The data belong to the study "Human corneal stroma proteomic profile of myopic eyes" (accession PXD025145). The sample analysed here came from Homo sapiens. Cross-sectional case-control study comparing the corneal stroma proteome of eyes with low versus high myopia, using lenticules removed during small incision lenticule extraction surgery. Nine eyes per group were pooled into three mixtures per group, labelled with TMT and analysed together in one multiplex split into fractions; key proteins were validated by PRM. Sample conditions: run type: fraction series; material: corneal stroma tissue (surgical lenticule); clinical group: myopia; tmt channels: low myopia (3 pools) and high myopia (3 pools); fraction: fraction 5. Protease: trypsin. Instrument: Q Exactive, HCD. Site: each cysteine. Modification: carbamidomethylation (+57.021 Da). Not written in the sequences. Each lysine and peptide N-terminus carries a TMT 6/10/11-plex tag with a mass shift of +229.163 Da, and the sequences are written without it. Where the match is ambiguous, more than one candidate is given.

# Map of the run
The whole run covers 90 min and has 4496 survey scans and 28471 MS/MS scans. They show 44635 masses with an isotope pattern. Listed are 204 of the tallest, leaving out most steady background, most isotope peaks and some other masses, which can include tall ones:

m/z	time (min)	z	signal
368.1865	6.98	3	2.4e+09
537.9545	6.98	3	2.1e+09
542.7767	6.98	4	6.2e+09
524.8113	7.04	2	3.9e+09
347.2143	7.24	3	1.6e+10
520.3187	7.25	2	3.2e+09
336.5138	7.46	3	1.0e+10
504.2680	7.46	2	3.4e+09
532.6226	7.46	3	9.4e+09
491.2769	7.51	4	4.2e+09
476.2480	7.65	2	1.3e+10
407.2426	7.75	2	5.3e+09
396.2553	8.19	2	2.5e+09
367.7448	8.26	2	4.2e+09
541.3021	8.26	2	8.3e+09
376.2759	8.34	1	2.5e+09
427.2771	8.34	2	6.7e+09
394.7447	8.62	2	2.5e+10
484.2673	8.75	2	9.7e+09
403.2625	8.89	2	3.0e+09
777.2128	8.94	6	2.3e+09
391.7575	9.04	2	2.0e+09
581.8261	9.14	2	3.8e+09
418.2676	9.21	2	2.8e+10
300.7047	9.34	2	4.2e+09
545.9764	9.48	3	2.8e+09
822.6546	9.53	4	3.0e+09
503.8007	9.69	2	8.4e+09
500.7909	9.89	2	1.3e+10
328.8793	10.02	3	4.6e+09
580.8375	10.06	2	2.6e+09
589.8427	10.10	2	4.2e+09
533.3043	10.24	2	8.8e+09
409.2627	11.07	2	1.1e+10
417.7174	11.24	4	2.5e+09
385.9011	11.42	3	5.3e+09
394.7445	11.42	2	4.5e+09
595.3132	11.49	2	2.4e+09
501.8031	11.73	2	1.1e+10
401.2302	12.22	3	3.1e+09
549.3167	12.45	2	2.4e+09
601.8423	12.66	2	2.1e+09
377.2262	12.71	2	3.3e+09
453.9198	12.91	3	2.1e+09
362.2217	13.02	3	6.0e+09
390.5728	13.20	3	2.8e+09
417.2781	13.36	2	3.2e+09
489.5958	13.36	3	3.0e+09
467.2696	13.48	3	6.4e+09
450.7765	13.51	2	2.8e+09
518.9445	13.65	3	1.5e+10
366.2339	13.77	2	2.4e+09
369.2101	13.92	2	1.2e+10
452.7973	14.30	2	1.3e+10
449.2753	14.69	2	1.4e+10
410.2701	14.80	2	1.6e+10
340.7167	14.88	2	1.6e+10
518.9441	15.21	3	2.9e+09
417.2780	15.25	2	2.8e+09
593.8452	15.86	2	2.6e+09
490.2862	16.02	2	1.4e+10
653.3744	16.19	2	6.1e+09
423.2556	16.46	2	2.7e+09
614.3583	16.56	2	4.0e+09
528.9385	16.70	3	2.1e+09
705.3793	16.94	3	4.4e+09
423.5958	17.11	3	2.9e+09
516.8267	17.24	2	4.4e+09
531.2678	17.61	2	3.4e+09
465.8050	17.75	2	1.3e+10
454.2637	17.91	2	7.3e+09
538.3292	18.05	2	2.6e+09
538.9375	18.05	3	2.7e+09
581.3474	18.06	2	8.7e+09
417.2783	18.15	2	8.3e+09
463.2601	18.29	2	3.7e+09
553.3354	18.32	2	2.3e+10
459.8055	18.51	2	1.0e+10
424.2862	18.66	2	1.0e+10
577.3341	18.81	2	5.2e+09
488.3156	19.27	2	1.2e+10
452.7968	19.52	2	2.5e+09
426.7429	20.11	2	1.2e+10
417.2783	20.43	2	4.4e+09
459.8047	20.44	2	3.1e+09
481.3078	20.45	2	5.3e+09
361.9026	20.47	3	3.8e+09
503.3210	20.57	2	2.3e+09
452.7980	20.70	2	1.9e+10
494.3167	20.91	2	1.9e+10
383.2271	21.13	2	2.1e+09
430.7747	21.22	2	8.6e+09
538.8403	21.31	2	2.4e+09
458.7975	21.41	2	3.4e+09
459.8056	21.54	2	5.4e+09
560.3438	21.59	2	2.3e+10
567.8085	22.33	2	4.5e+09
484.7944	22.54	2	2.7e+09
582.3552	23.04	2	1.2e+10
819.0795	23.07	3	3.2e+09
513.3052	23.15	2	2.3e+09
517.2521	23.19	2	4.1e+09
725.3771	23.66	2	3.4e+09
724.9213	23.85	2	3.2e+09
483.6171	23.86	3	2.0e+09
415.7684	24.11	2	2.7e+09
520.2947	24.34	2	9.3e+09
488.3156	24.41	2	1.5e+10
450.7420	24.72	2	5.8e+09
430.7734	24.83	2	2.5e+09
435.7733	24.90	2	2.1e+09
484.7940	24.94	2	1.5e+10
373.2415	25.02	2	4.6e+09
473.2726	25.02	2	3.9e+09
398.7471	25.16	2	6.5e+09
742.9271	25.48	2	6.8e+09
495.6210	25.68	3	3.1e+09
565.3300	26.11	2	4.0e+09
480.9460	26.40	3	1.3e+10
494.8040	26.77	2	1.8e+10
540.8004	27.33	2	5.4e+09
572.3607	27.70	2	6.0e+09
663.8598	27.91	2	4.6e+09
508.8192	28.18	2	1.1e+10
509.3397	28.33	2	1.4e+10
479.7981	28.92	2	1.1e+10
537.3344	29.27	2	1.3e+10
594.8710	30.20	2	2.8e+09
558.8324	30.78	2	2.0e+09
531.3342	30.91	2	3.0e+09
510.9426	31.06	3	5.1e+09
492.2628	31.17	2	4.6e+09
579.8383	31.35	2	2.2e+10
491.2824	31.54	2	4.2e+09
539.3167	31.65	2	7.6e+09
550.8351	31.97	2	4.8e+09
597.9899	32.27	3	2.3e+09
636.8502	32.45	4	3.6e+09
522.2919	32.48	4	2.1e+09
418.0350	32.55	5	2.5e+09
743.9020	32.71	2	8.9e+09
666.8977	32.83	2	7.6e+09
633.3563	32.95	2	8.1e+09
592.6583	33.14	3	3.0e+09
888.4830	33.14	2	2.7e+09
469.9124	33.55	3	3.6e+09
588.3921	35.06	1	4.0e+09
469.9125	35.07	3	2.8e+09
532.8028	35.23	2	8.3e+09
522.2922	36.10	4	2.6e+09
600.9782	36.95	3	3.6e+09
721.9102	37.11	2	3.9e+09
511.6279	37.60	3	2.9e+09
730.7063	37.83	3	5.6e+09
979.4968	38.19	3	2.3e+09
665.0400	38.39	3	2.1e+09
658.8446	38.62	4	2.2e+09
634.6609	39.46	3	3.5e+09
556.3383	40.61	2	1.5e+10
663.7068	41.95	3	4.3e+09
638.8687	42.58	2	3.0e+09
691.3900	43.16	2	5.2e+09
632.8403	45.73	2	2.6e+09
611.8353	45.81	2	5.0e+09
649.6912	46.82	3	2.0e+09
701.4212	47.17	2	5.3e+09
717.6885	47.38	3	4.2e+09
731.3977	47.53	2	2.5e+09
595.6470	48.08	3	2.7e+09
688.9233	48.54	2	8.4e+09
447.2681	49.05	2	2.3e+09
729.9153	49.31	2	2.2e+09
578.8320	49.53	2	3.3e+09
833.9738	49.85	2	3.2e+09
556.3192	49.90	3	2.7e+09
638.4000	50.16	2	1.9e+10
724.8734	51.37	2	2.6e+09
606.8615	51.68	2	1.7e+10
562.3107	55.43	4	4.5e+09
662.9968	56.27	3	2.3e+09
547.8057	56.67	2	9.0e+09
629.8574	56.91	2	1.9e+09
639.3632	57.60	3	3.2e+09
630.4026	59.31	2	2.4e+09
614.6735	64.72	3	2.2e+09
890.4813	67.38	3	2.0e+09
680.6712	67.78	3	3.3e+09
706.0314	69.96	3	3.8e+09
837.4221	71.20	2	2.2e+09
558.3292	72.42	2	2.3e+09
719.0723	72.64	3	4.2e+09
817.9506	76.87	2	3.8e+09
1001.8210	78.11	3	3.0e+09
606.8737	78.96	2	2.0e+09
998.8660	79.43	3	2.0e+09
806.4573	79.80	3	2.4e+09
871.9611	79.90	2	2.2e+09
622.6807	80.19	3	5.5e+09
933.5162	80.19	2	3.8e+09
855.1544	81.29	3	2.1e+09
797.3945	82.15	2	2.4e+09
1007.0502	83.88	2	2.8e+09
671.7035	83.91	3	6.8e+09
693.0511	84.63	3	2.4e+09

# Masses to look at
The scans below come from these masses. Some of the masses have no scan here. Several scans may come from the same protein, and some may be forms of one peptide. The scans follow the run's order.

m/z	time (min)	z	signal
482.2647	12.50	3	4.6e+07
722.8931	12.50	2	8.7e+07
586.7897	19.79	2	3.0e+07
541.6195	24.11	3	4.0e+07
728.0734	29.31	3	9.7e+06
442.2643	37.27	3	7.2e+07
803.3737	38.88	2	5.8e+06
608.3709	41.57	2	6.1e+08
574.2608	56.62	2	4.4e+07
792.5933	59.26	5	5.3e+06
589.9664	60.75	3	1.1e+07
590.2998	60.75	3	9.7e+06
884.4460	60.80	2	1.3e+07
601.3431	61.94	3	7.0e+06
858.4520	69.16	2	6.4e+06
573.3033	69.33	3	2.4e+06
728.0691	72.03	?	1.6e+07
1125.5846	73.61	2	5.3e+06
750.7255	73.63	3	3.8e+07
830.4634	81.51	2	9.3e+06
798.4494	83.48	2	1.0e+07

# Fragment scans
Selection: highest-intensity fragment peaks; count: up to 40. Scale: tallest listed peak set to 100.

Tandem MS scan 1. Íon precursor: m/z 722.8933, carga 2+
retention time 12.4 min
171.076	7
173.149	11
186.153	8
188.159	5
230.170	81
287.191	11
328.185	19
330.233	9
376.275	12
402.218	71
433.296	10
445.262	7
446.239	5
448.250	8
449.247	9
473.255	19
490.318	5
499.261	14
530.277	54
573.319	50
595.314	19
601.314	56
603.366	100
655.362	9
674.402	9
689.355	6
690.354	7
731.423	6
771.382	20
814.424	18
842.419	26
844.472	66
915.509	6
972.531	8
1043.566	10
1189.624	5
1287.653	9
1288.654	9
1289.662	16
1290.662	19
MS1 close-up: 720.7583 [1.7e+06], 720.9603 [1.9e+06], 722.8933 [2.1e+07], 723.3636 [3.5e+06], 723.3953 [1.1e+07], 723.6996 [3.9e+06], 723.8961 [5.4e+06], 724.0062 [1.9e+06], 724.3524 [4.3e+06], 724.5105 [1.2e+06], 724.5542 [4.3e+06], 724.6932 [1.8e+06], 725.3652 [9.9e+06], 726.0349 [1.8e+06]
Matched peaks: 171.076 is int P[Oxidation]G, 230.170 is cleaved tag, 287.191 is b1, 376.275 is y1, 402.218 is b2, 433.296 is y2, 445.262 is a3, 473.255 is b3, 490.318 is y3, 530.277 is b4, 573.319 is a5, 601.314 is b5, 603.366 is y4, 674.402 is y5, 731.423 is y6, 771.382 is b7, 814.424 is a8, 842.419 is b8, 844.472 is y7, 915.509 is y8, 972.531 is y9, 1043.566 is y10
Likeliest peptide: GDAGAP[Oxidation]GAP[Oxidation]GGK
Probability correct: 90%
From: Collagen alpha-1(III) chain (COL3A1, P02461)

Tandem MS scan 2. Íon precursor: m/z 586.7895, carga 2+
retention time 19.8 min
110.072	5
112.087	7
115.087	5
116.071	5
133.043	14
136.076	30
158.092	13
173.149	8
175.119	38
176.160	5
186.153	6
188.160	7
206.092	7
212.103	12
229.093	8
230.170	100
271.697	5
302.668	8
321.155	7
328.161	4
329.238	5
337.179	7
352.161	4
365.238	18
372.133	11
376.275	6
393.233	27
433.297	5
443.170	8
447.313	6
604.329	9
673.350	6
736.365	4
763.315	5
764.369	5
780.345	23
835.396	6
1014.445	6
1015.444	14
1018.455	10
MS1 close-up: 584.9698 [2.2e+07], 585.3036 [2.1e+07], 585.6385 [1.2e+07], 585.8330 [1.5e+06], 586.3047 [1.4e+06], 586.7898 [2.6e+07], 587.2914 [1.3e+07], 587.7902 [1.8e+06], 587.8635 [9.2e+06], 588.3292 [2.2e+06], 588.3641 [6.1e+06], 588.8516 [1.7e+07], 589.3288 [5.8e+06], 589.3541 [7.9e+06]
Matched peaks: 112.087 is imm(R-NH3), 133.043 is imm(C(cam)), 136.076 is imm(Y), 158.092 is y1-NH3, 175.119 is y1, 230.170 is cleaved tag, 321.155 is y2-NH3, 365.238 is a1, 372.133 is int PNC, 393.233 is b1, 443.170 is int PNCA, 604.329 is b3, 763.315 is y6-NH3, 780.345 is y6, 835.396 is b5
Likeliest peptide: YPNCAYR
Probability correct: 99%
From: Ribonuclease pancreatic (RNASE1, P07998)

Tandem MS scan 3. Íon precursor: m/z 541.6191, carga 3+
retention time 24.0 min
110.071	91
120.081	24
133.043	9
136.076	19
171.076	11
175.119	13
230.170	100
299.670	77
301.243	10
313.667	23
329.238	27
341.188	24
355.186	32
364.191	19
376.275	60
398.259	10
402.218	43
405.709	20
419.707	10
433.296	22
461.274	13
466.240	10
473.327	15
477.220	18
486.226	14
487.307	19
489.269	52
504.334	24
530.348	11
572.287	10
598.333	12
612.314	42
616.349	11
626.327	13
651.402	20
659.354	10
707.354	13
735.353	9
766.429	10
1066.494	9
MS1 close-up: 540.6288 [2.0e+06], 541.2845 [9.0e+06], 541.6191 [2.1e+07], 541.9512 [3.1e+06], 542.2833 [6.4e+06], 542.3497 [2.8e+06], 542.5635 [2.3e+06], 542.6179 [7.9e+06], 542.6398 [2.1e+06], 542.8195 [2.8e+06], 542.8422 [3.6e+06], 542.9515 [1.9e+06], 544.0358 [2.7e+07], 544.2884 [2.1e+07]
Matched peaks: 110.071 is imm(H), 120.081 is imm(F), 133.043 is imm(C(cam)), 230.170 is cleaved tag, 301.243 is a1, 313.667 is b3²⁺, 329.238 is b1, 355.186 is b4-H2O²⁺, 364.191 is b4²⁺, 376.275 is y1, 419.707 is b5-H2O²⁺, 461.274 is a2, 477.220 is b6-H2O²⁺, 486.226 is b6²⁺, 487.307 is y2-NH3, 489.269 is b2, 504.334 is y2, 598.333 is a3, 626.327 is b3, 651.402 is y3, 766.429 is y4
Likeliest peptide: VCHTEDFQK isolated at M+1
Probability correct: 99%
From: Inactive carboxypeptidase-like protein X2 (CPXM2, Q8N436)

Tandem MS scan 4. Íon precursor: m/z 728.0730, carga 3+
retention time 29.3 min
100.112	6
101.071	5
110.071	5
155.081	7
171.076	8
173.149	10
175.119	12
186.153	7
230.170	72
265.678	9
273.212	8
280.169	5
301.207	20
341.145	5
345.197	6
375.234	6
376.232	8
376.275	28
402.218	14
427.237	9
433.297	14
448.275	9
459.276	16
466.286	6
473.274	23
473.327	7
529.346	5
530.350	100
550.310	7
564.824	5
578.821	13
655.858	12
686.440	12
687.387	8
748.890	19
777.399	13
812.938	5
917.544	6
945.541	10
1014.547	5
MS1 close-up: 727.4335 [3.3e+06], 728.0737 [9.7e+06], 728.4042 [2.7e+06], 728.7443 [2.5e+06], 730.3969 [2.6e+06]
Matched peaks: 155.081 is int PG, 230.170 is cleaved tag, 265.678 is y3²⁺, 341.145 is int GEPG, 376.275 is y1, 402.218 is b2, 433.297 is y2, 473.274 is b5²⁺, 530.350 is y3, 550.310 is b7²⁺, 578.821 is b8²⁺, 655.858 is b10²⁺, 686.440 is y5, 748.890 is b12²⁺, 777.399 is b13²⁺, 917.544 is a5, 945.541 is b5
Likeliest peptide: GDKGEPGGPGADGVPGK
Probability correct: 99%
From: Collagen alpha-1(III) chain (COL3A1, P02461)

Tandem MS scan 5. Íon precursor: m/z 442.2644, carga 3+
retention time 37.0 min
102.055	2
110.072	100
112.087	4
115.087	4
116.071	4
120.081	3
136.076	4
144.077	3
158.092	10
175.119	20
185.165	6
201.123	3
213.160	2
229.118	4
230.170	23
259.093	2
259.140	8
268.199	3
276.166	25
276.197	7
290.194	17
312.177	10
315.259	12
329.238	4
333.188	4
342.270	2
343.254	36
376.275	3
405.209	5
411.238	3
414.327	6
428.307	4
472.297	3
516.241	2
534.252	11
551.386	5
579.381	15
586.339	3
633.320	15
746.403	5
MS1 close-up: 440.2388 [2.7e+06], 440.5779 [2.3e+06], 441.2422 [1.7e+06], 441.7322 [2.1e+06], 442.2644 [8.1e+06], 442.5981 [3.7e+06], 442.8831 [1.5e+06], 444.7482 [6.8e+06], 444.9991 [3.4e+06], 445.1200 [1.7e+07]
Matched peaks: 102.055 is imm(E), 110.072 is imm(H), 112.087 is imm(R-NH3), 158.092 is y1-NH3, 175.119 is y1, 185.165 is int LV-CO, 201.123 is int VE-CO, 213.160 is int LV, 229.118 is int VE, 230.170 is cleaved tag, 259.093 is int EE, 259.140 is y2-NH3, 276.166 is y2, 290.194 is b3²⁺, 315.259 is a1, 343.254 is b1, 405.209 is y3, 414.327 is a2, 516.241 is y4-H2O, 534.252 is y4, 551.386 is a3, 579.381 is b3, 633.320 is y5, 746.403 is y6
Likeliest peptide: IVHLVEETR
Probability correct: 99%
From: Inactive carboxypeptidase-like protein X2 (CPXM2, Q8N436)

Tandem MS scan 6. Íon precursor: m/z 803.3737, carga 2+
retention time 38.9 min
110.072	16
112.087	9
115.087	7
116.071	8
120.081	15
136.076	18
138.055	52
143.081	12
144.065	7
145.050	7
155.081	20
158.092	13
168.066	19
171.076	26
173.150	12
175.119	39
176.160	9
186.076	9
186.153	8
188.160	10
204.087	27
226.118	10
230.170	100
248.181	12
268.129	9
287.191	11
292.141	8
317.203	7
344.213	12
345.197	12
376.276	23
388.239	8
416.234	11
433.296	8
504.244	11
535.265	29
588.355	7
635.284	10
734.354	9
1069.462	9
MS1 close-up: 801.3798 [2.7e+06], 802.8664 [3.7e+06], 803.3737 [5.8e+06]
Matched peaks: 112.087 is imm(R-NH3), 136.076 is imm(Y), 158.092 is y1-NH3, 175.119 is y1, 230.170 is cleaved tag, 344.213 is b1, 504.244 is b2, 535.265 is y5, 635.284 is b3, 734.354 is b4, 1069.462 is b7
Likeliest peptide: NCMVGYDMGATR isolated at M+2
Probability correct: 90%
From: Inactive carboxypeptidase-like protein X2 (CPXM2, Q8N436)

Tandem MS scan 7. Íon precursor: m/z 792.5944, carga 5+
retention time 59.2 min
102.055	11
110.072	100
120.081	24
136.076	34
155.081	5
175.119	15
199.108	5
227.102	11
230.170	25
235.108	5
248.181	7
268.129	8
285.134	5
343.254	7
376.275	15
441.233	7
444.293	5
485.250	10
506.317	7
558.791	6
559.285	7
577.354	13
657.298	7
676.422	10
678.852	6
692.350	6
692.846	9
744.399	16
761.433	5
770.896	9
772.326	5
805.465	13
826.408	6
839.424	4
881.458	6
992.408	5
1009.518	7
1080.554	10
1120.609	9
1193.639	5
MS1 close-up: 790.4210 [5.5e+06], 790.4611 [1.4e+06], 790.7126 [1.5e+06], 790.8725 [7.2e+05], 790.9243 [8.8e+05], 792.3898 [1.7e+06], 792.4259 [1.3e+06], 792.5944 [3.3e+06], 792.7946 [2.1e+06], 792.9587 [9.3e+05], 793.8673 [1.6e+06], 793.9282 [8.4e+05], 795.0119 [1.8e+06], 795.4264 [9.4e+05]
Matched peaks: 102.055 is imm(E), 110.072 is imm(H), 120.081 is imm(F), 136.076 is imm(Y), 155.081 is int PG, 175.119 is y1, 199.108 is int EP-CO, 227.102 is int EP, 230.170 is cleaved tag, 235.108 is int YA, 285.134 is int FH, 343.254 is b1, 441.233 is y8²⁺, 444.293 is y4, 485.250 is int HYIA, 506.317 is b2, 577.354 is b3, 676.422 is b4, 678.852 is y13²⁺, 744.399 is y7, 770.896 is b12²⁺, 805.465 is b5, 839.424 is b13²⁺, 881.458 is y8, 1009.518 is y10, 1080.554 is y11, 1120.609 is b8, 1193.639 is y12
Likeliest peptide: LYAVEISDHPGEHEVGEPEFHYIAGAHGNEVLGR isolated at M+1
Probability correct: 90%
From: Inactive carboxypeptidase-like protein X2 (CPXM2, Q8N436)

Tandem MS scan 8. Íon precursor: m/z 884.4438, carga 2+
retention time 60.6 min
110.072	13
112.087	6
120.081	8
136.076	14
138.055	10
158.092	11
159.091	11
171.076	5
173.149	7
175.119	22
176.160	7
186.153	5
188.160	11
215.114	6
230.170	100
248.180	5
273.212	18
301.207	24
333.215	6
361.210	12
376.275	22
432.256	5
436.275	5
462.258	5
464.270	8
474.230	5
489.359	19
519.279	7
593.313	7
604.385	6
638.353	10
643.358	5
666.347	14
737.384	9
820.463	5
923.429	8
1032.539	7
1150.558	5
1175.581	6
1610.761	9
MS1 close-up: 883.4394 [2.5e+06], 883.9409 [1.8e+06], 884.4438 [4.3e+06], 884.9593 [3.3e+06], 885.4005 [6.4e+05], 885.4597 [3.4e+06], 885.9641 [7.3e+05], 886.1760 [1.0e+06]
Matched peaks: 112.087 is imm(R-NH3), 136.076 is imm(Y), 158.092 is y1-NH3, 159.091 is imm(W), 175.119 is y1, 215.114 is y2-NH3, 230.170 is cleaved tag, 273.212 is a1, 301.207 is b1, 432.256 is y4, 436.275 is a2, 464.270 is b2, 593.313 is b3, 923.429 is b7, 1150.558 is b10, 1175.581 is y12
Likeliest peptide: AYEGGSELGGWSLGR
Probability correct: 99%
From: Inactive carboxypeptidase-like protein X2 (CPXM2, Q8N436)

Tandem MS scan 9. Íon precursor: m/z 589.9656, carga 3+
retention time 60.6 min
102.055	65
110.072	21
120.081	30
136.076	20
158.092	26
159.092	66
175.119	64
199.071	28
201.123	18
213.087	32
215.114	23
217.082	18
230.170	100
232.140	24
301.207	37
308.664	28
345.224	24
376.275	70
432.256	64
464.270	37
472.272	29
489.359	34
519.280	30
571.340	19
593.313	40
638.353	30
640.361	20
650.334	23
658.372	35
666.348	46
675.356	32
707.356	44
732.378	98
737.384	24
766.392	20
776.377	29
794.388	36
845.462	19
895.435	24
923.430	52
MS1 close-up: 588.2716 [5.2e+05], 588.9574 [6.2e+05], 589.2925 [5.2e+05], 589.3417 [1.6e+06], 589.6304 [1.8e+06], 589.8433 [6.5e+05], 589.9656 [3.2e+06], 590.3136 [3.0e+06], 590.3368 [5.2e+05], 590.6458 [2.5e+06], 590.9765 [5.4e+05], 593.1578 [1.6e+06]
Same neutral mass as scan 8, in a different charge state and at about the same time. Recurring here: scan 8's b1, b2, b3, b7, y1 and y4.
Matched peaks: 102.055 is imm(E), 136.076 is imm(Y), 158.092 is y1-NH3, 159.092 is imm(W), 175.119 is y1, 199.071 is int SE-H2O, 201.123 is int SL, 215.114 is y2-NH3, 217.082 is int SE, 230.170 is cleaved tag, 232.140 is y2, 301.207 is b1, 345.224 is y3, 432.256 is y4, 464.270 is b2, 593.313 is b3, 650.334 is b4, 675.356 is y6, 707.356 is b5, 732.378 is y7, 766.392 is a6, 776.377 is b6-H2O, 794.388 is b6, 845.462 is y8, 895.435 is a7, 923.430 is b7
Likeliest peptide: AYEGGSELGGWSLGR
Probability correct: 99%
From: Inactive carboxypeptidase-like protein X2 (CPXM2, Q8N436)

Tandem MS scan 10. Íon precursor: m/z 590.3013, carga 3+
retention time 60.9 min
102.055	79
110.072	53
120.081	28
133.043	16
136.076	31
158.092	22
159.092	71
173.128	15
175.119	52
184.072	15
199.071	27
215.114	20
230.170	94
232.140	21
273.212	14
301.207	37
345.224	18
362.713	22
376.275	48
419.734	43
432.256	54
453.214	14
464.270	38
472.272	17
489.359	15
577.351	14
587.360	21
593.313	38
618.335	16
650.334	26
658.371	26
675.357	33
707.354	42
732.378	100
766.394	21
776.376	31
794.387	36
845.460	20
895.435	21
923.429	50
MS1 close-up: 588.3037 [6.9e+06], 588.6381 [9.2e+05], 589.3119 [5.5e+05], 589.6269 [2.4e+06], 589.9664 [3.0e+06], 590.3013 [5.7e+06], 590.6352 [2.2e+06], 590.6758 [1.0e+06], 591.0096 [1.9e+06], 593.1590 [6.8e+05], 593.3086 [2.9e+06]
Matched peaks: 102.055 is imm(E), 136.076 is imm(Y), 158.092 is y1-NH3, 159.092 is imm(W), 175.119 is y1, 215.114 is y2-NH3, 230.170 is cleaved tag, 232.140 is y2, 273.212 is a1, 301.207 is b1, 345.224 is y3, 432.256 is y4, 464.270 is b2, 593.313 is b3, 618.335 is y5, 650.334 is b4, 675.357 is y6, 707.354 is b5, 732.378 is y7, 766.394 is a6, 776.376 is b6-H2O, 794.387 is b6, 845.460 is y8, 895.435 is a7, 923.429 is b7
Likeliest peptide: AYEGGSELGGWSLGR isolated at M+1
Probability correct: 99%
From: Inactive carboxypeptidase-like protein X2 (CPXM2, Q8N436)

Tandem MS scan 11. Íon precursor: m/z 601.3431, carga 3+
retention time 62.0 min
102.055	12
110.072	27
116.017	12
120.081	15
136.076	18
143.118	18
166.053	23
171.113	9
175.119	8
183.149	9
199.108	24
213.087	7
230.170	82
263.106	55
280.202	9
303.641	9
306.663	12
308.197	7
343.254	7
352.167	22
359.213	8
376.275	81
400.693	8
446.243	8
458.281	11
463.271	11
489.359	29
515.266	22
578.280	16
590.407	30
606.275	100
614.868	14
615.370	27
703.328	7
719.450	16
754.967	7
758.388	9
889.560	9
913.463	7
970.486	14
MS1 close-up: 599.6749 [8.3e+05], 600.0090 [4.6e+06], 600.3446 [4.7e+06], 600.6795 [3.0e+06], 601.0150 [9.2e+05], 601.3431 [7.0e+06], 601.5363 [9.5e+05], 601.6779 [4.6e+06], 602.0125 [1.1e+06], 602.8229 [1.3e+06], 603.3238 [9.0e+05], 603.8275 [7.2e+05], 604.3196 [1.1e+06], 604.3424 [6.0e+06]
Matched peaks: 102.055 is imm(E), 230.170 is cleaved tag, 308.197 is int PPL, 359.213 is b1, 376.275 is y1, 446.243 is b2, 489.359 is y2, 578.280 is a3, 590.407 is y3, 606.275 is b3, 703.328 is b4, 719.450 is y4, 889.560 is y6, 913.463 is b6, 970.486 is b7
Likeliest peptide: ESCPPLGLETLK
Probability correct: 99%
From: Inactive carboxypeptidase-like protein X2 (CPXM2, Q8N436)

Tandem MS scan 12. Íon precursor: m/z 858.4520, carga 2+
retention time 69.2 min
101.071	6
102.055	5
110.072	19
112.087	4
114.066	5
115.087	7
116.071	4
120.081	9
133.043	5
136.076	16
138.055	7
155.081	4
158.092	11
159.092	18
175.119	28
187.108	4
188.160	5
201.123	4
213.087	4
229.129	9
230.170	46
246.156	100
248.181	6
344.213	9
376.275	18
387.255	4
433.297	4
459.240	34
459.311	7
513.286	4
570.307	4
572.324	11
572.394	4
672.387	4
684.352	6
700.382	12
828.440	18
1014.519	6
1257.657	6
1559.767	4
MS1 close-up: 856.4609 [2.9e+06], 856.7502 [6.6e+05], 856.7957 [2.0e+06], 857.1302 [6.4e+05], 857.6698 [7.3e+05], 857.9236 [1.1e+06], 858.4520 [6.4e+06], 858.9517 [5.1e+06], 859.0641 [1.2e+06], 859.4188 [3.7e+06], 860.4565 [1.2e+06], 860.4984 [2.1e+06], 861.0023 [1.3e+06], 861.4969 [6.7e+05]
Matched peaks: 101.071 is imm(Q), 102.055 is imm(E), 112.087 is imm(R-NH3), 158.092 is y1-NH3, 159.092 is imm(W), 175.119 is y1, 229.129 is y2-NH3, 230.170 is cleaved tag, 246.156 is y2, 344.213 is b1, 459.240 is b2, 572.324 is b3, 672.387 is a4, 700.382 is b4, 828.440 is b5, 1014.519 is b6, 1257.657 is y10
Likeliest peptide: NDLQQWIEVDAR
Probability correct: 99%
From: Inactive carboxypeptidase-like protein X2 (CPXM2, Q8N436)

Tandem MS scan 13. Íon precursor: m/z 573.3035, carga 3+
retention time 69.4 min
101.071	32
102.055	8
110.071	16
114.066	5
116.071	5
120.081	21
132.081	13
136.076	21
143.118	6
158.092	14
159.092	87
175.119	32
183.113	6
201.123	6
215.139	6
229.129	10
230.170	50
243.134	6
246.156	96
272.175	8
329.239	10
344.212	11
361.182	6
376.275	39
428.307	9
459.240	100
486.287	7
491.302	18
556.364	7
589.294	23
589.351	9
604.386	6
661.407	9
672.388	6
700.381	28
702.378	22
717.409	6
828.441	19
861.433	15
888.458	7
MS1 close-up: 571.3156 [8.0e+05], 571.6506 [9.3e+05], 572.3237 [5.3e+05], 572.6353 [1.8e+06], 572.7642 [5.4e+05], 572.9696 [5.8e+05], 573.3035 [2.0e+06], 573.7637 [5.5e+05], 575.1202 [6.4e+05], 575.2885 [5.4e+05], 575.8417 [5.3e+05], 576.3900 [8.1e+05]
Matched peaks: 101.071 is imm(Q), 102.055 is imm(E), 158.092 is y1-NH3, 159.092 is imm(W), 175.119 is y1, 215.139 is int IE-CO, 229.129 is y2-NH3, 230.170 is cleaved tag, 243.134 is int IE, 246.156 is y2, 344.212 is b1, 361.182 is y3, 459.240 is b2, 589.294 is y5, 672.388 is a4, 700.381 is b4, 702.378 is y6, 828.441 is b5, 888.458 is y7
Likeliest peptide: NDLQQWIEVDAR isolated at M+2
Probability correct: 99%
From: Inactive carboxypeptidase-like protein X2 (CPXM2, Q8N436)

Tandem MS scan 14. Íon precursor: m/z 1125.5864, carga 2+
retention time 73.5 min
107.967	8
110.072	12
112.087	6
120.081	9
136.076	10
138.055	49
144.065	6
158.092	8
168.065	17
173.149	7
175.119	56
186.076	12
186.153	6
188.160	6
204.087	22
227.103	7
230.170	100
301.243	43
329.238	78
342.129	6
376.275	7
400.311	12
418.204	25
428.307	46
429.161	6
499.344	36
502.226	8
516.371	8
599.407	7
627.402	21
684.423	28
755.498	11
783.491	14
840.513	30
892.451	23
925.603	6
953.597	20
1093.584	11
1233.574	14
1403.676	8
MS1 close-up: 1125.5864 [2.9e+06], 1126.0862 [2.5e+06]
Matched peaks: 112.087 is imm(R-NH3), 120.081 is imm(F), 158.092 is y1-NH3, 175.119 is y1, 227.103 is int PE, 230.170 is cleaved tag, 301.243 is a1, 329.238 is b1, 342.129 is int PED, 400.311 is a2, 428.307 is b2, 429.161 is int PEDS, 499.344 is b3, 599.407 is a4, 627.402 is b4, 684.423 is b5, 755.498 is a6, 783.491 is b6, 840.513 is b7, 892.451 is y8-CH4SO, 925.603 is a8, 953.597 is b8, 1093.584 is precursor-CH4SO²⁺, 1233.574 is y11-CH4SO, 1403.676 is y13-CH4SO
Likeliest peptide: VVAQGVGIPEDSIFTM[Oxidation]ADR
Probability correct: 99%
From: Protein AMBP (AMBP, P02760)

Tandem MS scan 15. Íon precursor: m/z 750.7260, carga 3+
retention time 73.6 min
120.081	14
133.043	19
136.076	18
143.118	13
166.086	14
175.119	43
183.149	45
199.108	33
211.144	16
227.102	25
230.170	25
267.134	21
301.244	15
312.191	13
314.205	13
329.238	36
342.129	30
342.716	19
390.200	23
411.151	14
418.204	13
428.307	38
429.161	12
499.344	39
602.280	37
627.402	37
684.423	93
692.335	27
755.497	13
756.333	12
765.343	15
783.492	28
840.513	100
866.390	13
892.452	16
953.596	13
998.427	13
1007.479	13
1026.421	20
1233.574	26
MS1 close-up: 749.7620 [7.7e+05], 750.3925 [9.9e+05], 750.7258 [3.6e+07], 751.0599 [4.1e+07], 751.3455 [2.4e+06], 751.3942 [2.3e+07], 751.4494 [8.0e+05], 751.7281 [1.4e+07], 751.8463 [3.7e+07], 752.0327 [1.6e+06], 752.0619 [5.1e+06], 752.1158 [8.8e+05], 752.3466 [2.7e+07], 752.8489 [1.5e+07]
The same neutral mass as scan 14, in a different charge state and at about the same time. Recurring here: scan 14's b2, b3, b4, b5, b6, b7, b8 and y1.
Matched peaks: 120.081 is imm(F), 175.119 is y1, 183.149 is int IP-CO, 199.108 is int PE-CO, 211.144 is int IP, 227.102 is int PE, 230.170 is cleaved tag, 301.244 is a1, 329.238 is b1, 342.129 is int PED, 428.307 is b2, 429.161 is int PEDS, 499.344 is b3, 627.402 is b4, 684.423 is b5, 692.335 is y6-CH4SO, 755.497 is a6, 756.333 is y6, 783.492 is b6, 840.513 is b7, 892.452 is y8-CH4SO, 953.596 is b8, 1007.479 is y9-CH4SO, 1233.574 is y11-CH4SO
Likeliest peptide: VVAQGVGIPEDSIFTM[Oxidation]ADR
Probability correct: 99%
From: Protein AMBP (AMBP, P02760)

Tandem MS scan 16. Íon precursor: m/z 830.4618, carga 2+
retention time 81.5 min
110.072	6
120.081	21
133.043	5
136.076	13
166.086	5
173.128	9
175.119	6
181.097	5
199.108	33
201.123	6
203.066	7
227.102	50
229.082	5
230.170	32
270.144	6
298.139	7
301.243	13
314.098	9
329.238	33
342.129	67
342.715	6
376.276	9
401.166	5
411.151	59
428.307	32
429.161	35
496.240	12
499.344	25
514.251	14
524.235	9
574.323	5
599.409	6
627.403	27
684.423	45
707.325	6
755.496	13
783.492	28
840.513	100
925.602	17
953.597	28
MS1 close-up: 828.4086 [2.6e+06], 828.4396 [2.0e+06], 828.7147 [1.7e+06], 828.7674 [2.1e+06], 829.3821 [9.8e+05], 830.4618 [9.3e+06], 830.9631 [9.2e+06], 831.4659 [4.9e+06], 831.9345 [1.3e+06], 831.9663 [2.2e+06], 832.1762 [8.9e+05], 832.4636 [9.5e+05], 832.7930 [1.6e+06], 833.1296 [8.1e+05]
Compared with scan 15, this peptide measures about 590.25 Da lighter. The peaks in common include that scan's b1, b2, b3, b4, b5, b6, b7 and b8. Moved by the same mass: that scan's y6 to 166.086 (y1 here).
Matched peaks: 120.081 is imm(F), 166.086 is y1, 173.128 is int SI-CO, 199.108 is int PE-CO, 201.123 is int SI, 203.066 is int DS, 227.102 is int PE, 230.170 is cleaved tag, 301.243 is a1, 329.238 is b1, 342.129 is int PED, 428.307 is b2, 429.161 is int PEDS, 499.344 is b3, 599.409 is a4, 627.403 is b4, 684.423 is b5, 707.325 is y6, 755.496 is a6, 783.492 is b6, 840.513 is b7, 925.602 is a8, 953.597 is b8
Likeliest peptide: VVAQGVGIPEDSIF
Probability correct: 99%
From: Protein AMBP (AMBP, P02760)

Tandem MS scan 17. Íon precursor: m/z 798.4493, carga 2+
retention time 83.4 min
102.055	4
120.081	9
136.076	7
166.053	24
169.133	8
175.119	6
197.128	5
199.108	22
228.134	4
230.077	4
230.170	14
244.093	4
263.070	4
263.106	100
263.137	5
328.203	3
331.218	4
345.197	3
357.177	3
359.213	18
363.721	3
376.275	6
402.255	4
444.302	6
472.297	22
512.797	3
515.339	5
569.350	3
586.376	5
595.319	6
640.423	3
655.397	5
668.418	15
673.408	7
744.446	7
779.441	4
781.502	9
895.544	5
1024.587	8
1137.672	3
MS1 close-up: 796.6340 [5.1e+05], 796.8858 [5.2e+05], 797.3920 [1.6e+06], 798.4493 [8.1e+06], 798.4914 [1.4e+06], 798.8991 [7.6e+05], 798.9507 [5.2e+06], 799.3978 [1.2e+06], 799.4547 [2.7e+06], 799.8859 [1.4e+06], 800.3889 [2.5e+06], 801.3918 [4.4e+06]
Matched peaks: 102.055 is imm(E), 166.053 is y1, 169.133 is int PV-CO, 197.128 is int PV, 199.108 is y2-CH4SO, 228.134 is int LN, 230.170 is cleaved tag, 244.093 is int NE, 263.106 is y2, 331.218 is a1, 357.177 is int LNE, 359.213 is b1, 444.302 is a2, 472.297 is b2, 569.350 is b3, 640.423 is a4, 668.418 is b4, 781.502 is b5, 895.544 is b6, 1024.587 is b7, 1137.672 is b8
Likeliest peptide: EIPVLNELPVPM[Oxidation]
Probability correct: 90%
Other candidates: EIPVLNELPVP[Oxidation]M (5%)
The site of the modification is ambiguous.
From: Inactive carboxypeptidase-like protein X2 (CPXM2, Q8N436)

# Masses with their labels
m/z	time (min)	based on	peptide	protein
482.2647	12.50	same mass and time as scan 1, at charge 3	GDAGAP[Oxidation]GAP[Oxidation]GGK	COL3A1
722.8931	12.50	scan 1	GDAGAP[Oxidation]GAP[Oxidation]GGK	COL3A1
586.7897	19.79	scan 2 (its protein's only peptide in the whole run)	YPNCAYR	RNASE1 (rests on one peptide)
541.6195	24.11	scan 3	VCHTEDFQK isolated at M+1	CPXM2
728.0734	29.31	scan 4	GDKGEPGGPGADGVPGK	COL3A1
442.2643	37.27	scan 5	IVHLVEETR	CPXM2
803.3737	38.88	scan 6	NCMVGYDMGATR isolated at M+2	CPXM2
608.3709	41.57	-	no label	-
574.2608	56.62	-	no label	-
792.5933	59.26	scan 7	LYAVEISDHPGEHEVGEPEFHYIAGAHGNEVLGR isolated at M+1	CPXM2
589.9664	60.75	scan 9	AYEGGSELGGWSLGR	CPXM2
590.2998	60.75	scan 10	AYEGGSELGGWSLGR isolated at M+1	CPXM2
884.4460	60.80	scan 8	AYEGGSELGGWSLGR	CPXM2
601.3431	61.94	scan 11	ESCPPLGLETLK	CPXM2
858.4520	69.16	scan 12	NDLQQWIEVDAR	CPXM2
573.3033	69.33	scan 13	NDLQQWIEVDAR isolated at M+2	CPXM2
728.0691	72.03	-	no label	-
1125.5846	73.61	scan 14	VVAQGVGIPEDSIFTM[Oxidation]ADR	AMBP
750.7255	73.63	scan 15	VVAQGVGIPEDSIFTM[Oxidation]ADR	AMBP
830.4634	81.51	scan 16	VVAQGVGIPEDSIF	AMBP
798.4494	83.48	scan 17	EIPVLNELPVPM[Oxidation] (site uncertain)	CPXM2

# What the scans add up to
- Scans 1 and 4: 2 peptides of Collagen alpha-1(III) chain (COL3A1, P02461). These scans cover residues 663-674 and 741-757 of its 1466 residues.
- Scans 3, 5, 6, 7, 8, 9, 10, 11, 12, 13 and 17: 8 peptides of Inactive carboxypeptidase-like protein X2 (CPXM2, Q8N436). These scans cover residues 134-145, 189-200, 255-266, 353-386, 407-415, 430-444, 569-577 and 702-713 of its 756 residues.
- Scans 14, 15 and 16: 2 peptides of Protein AMBP (AMBP, P02760). These scans cover residues 167-185 of its 352 residues.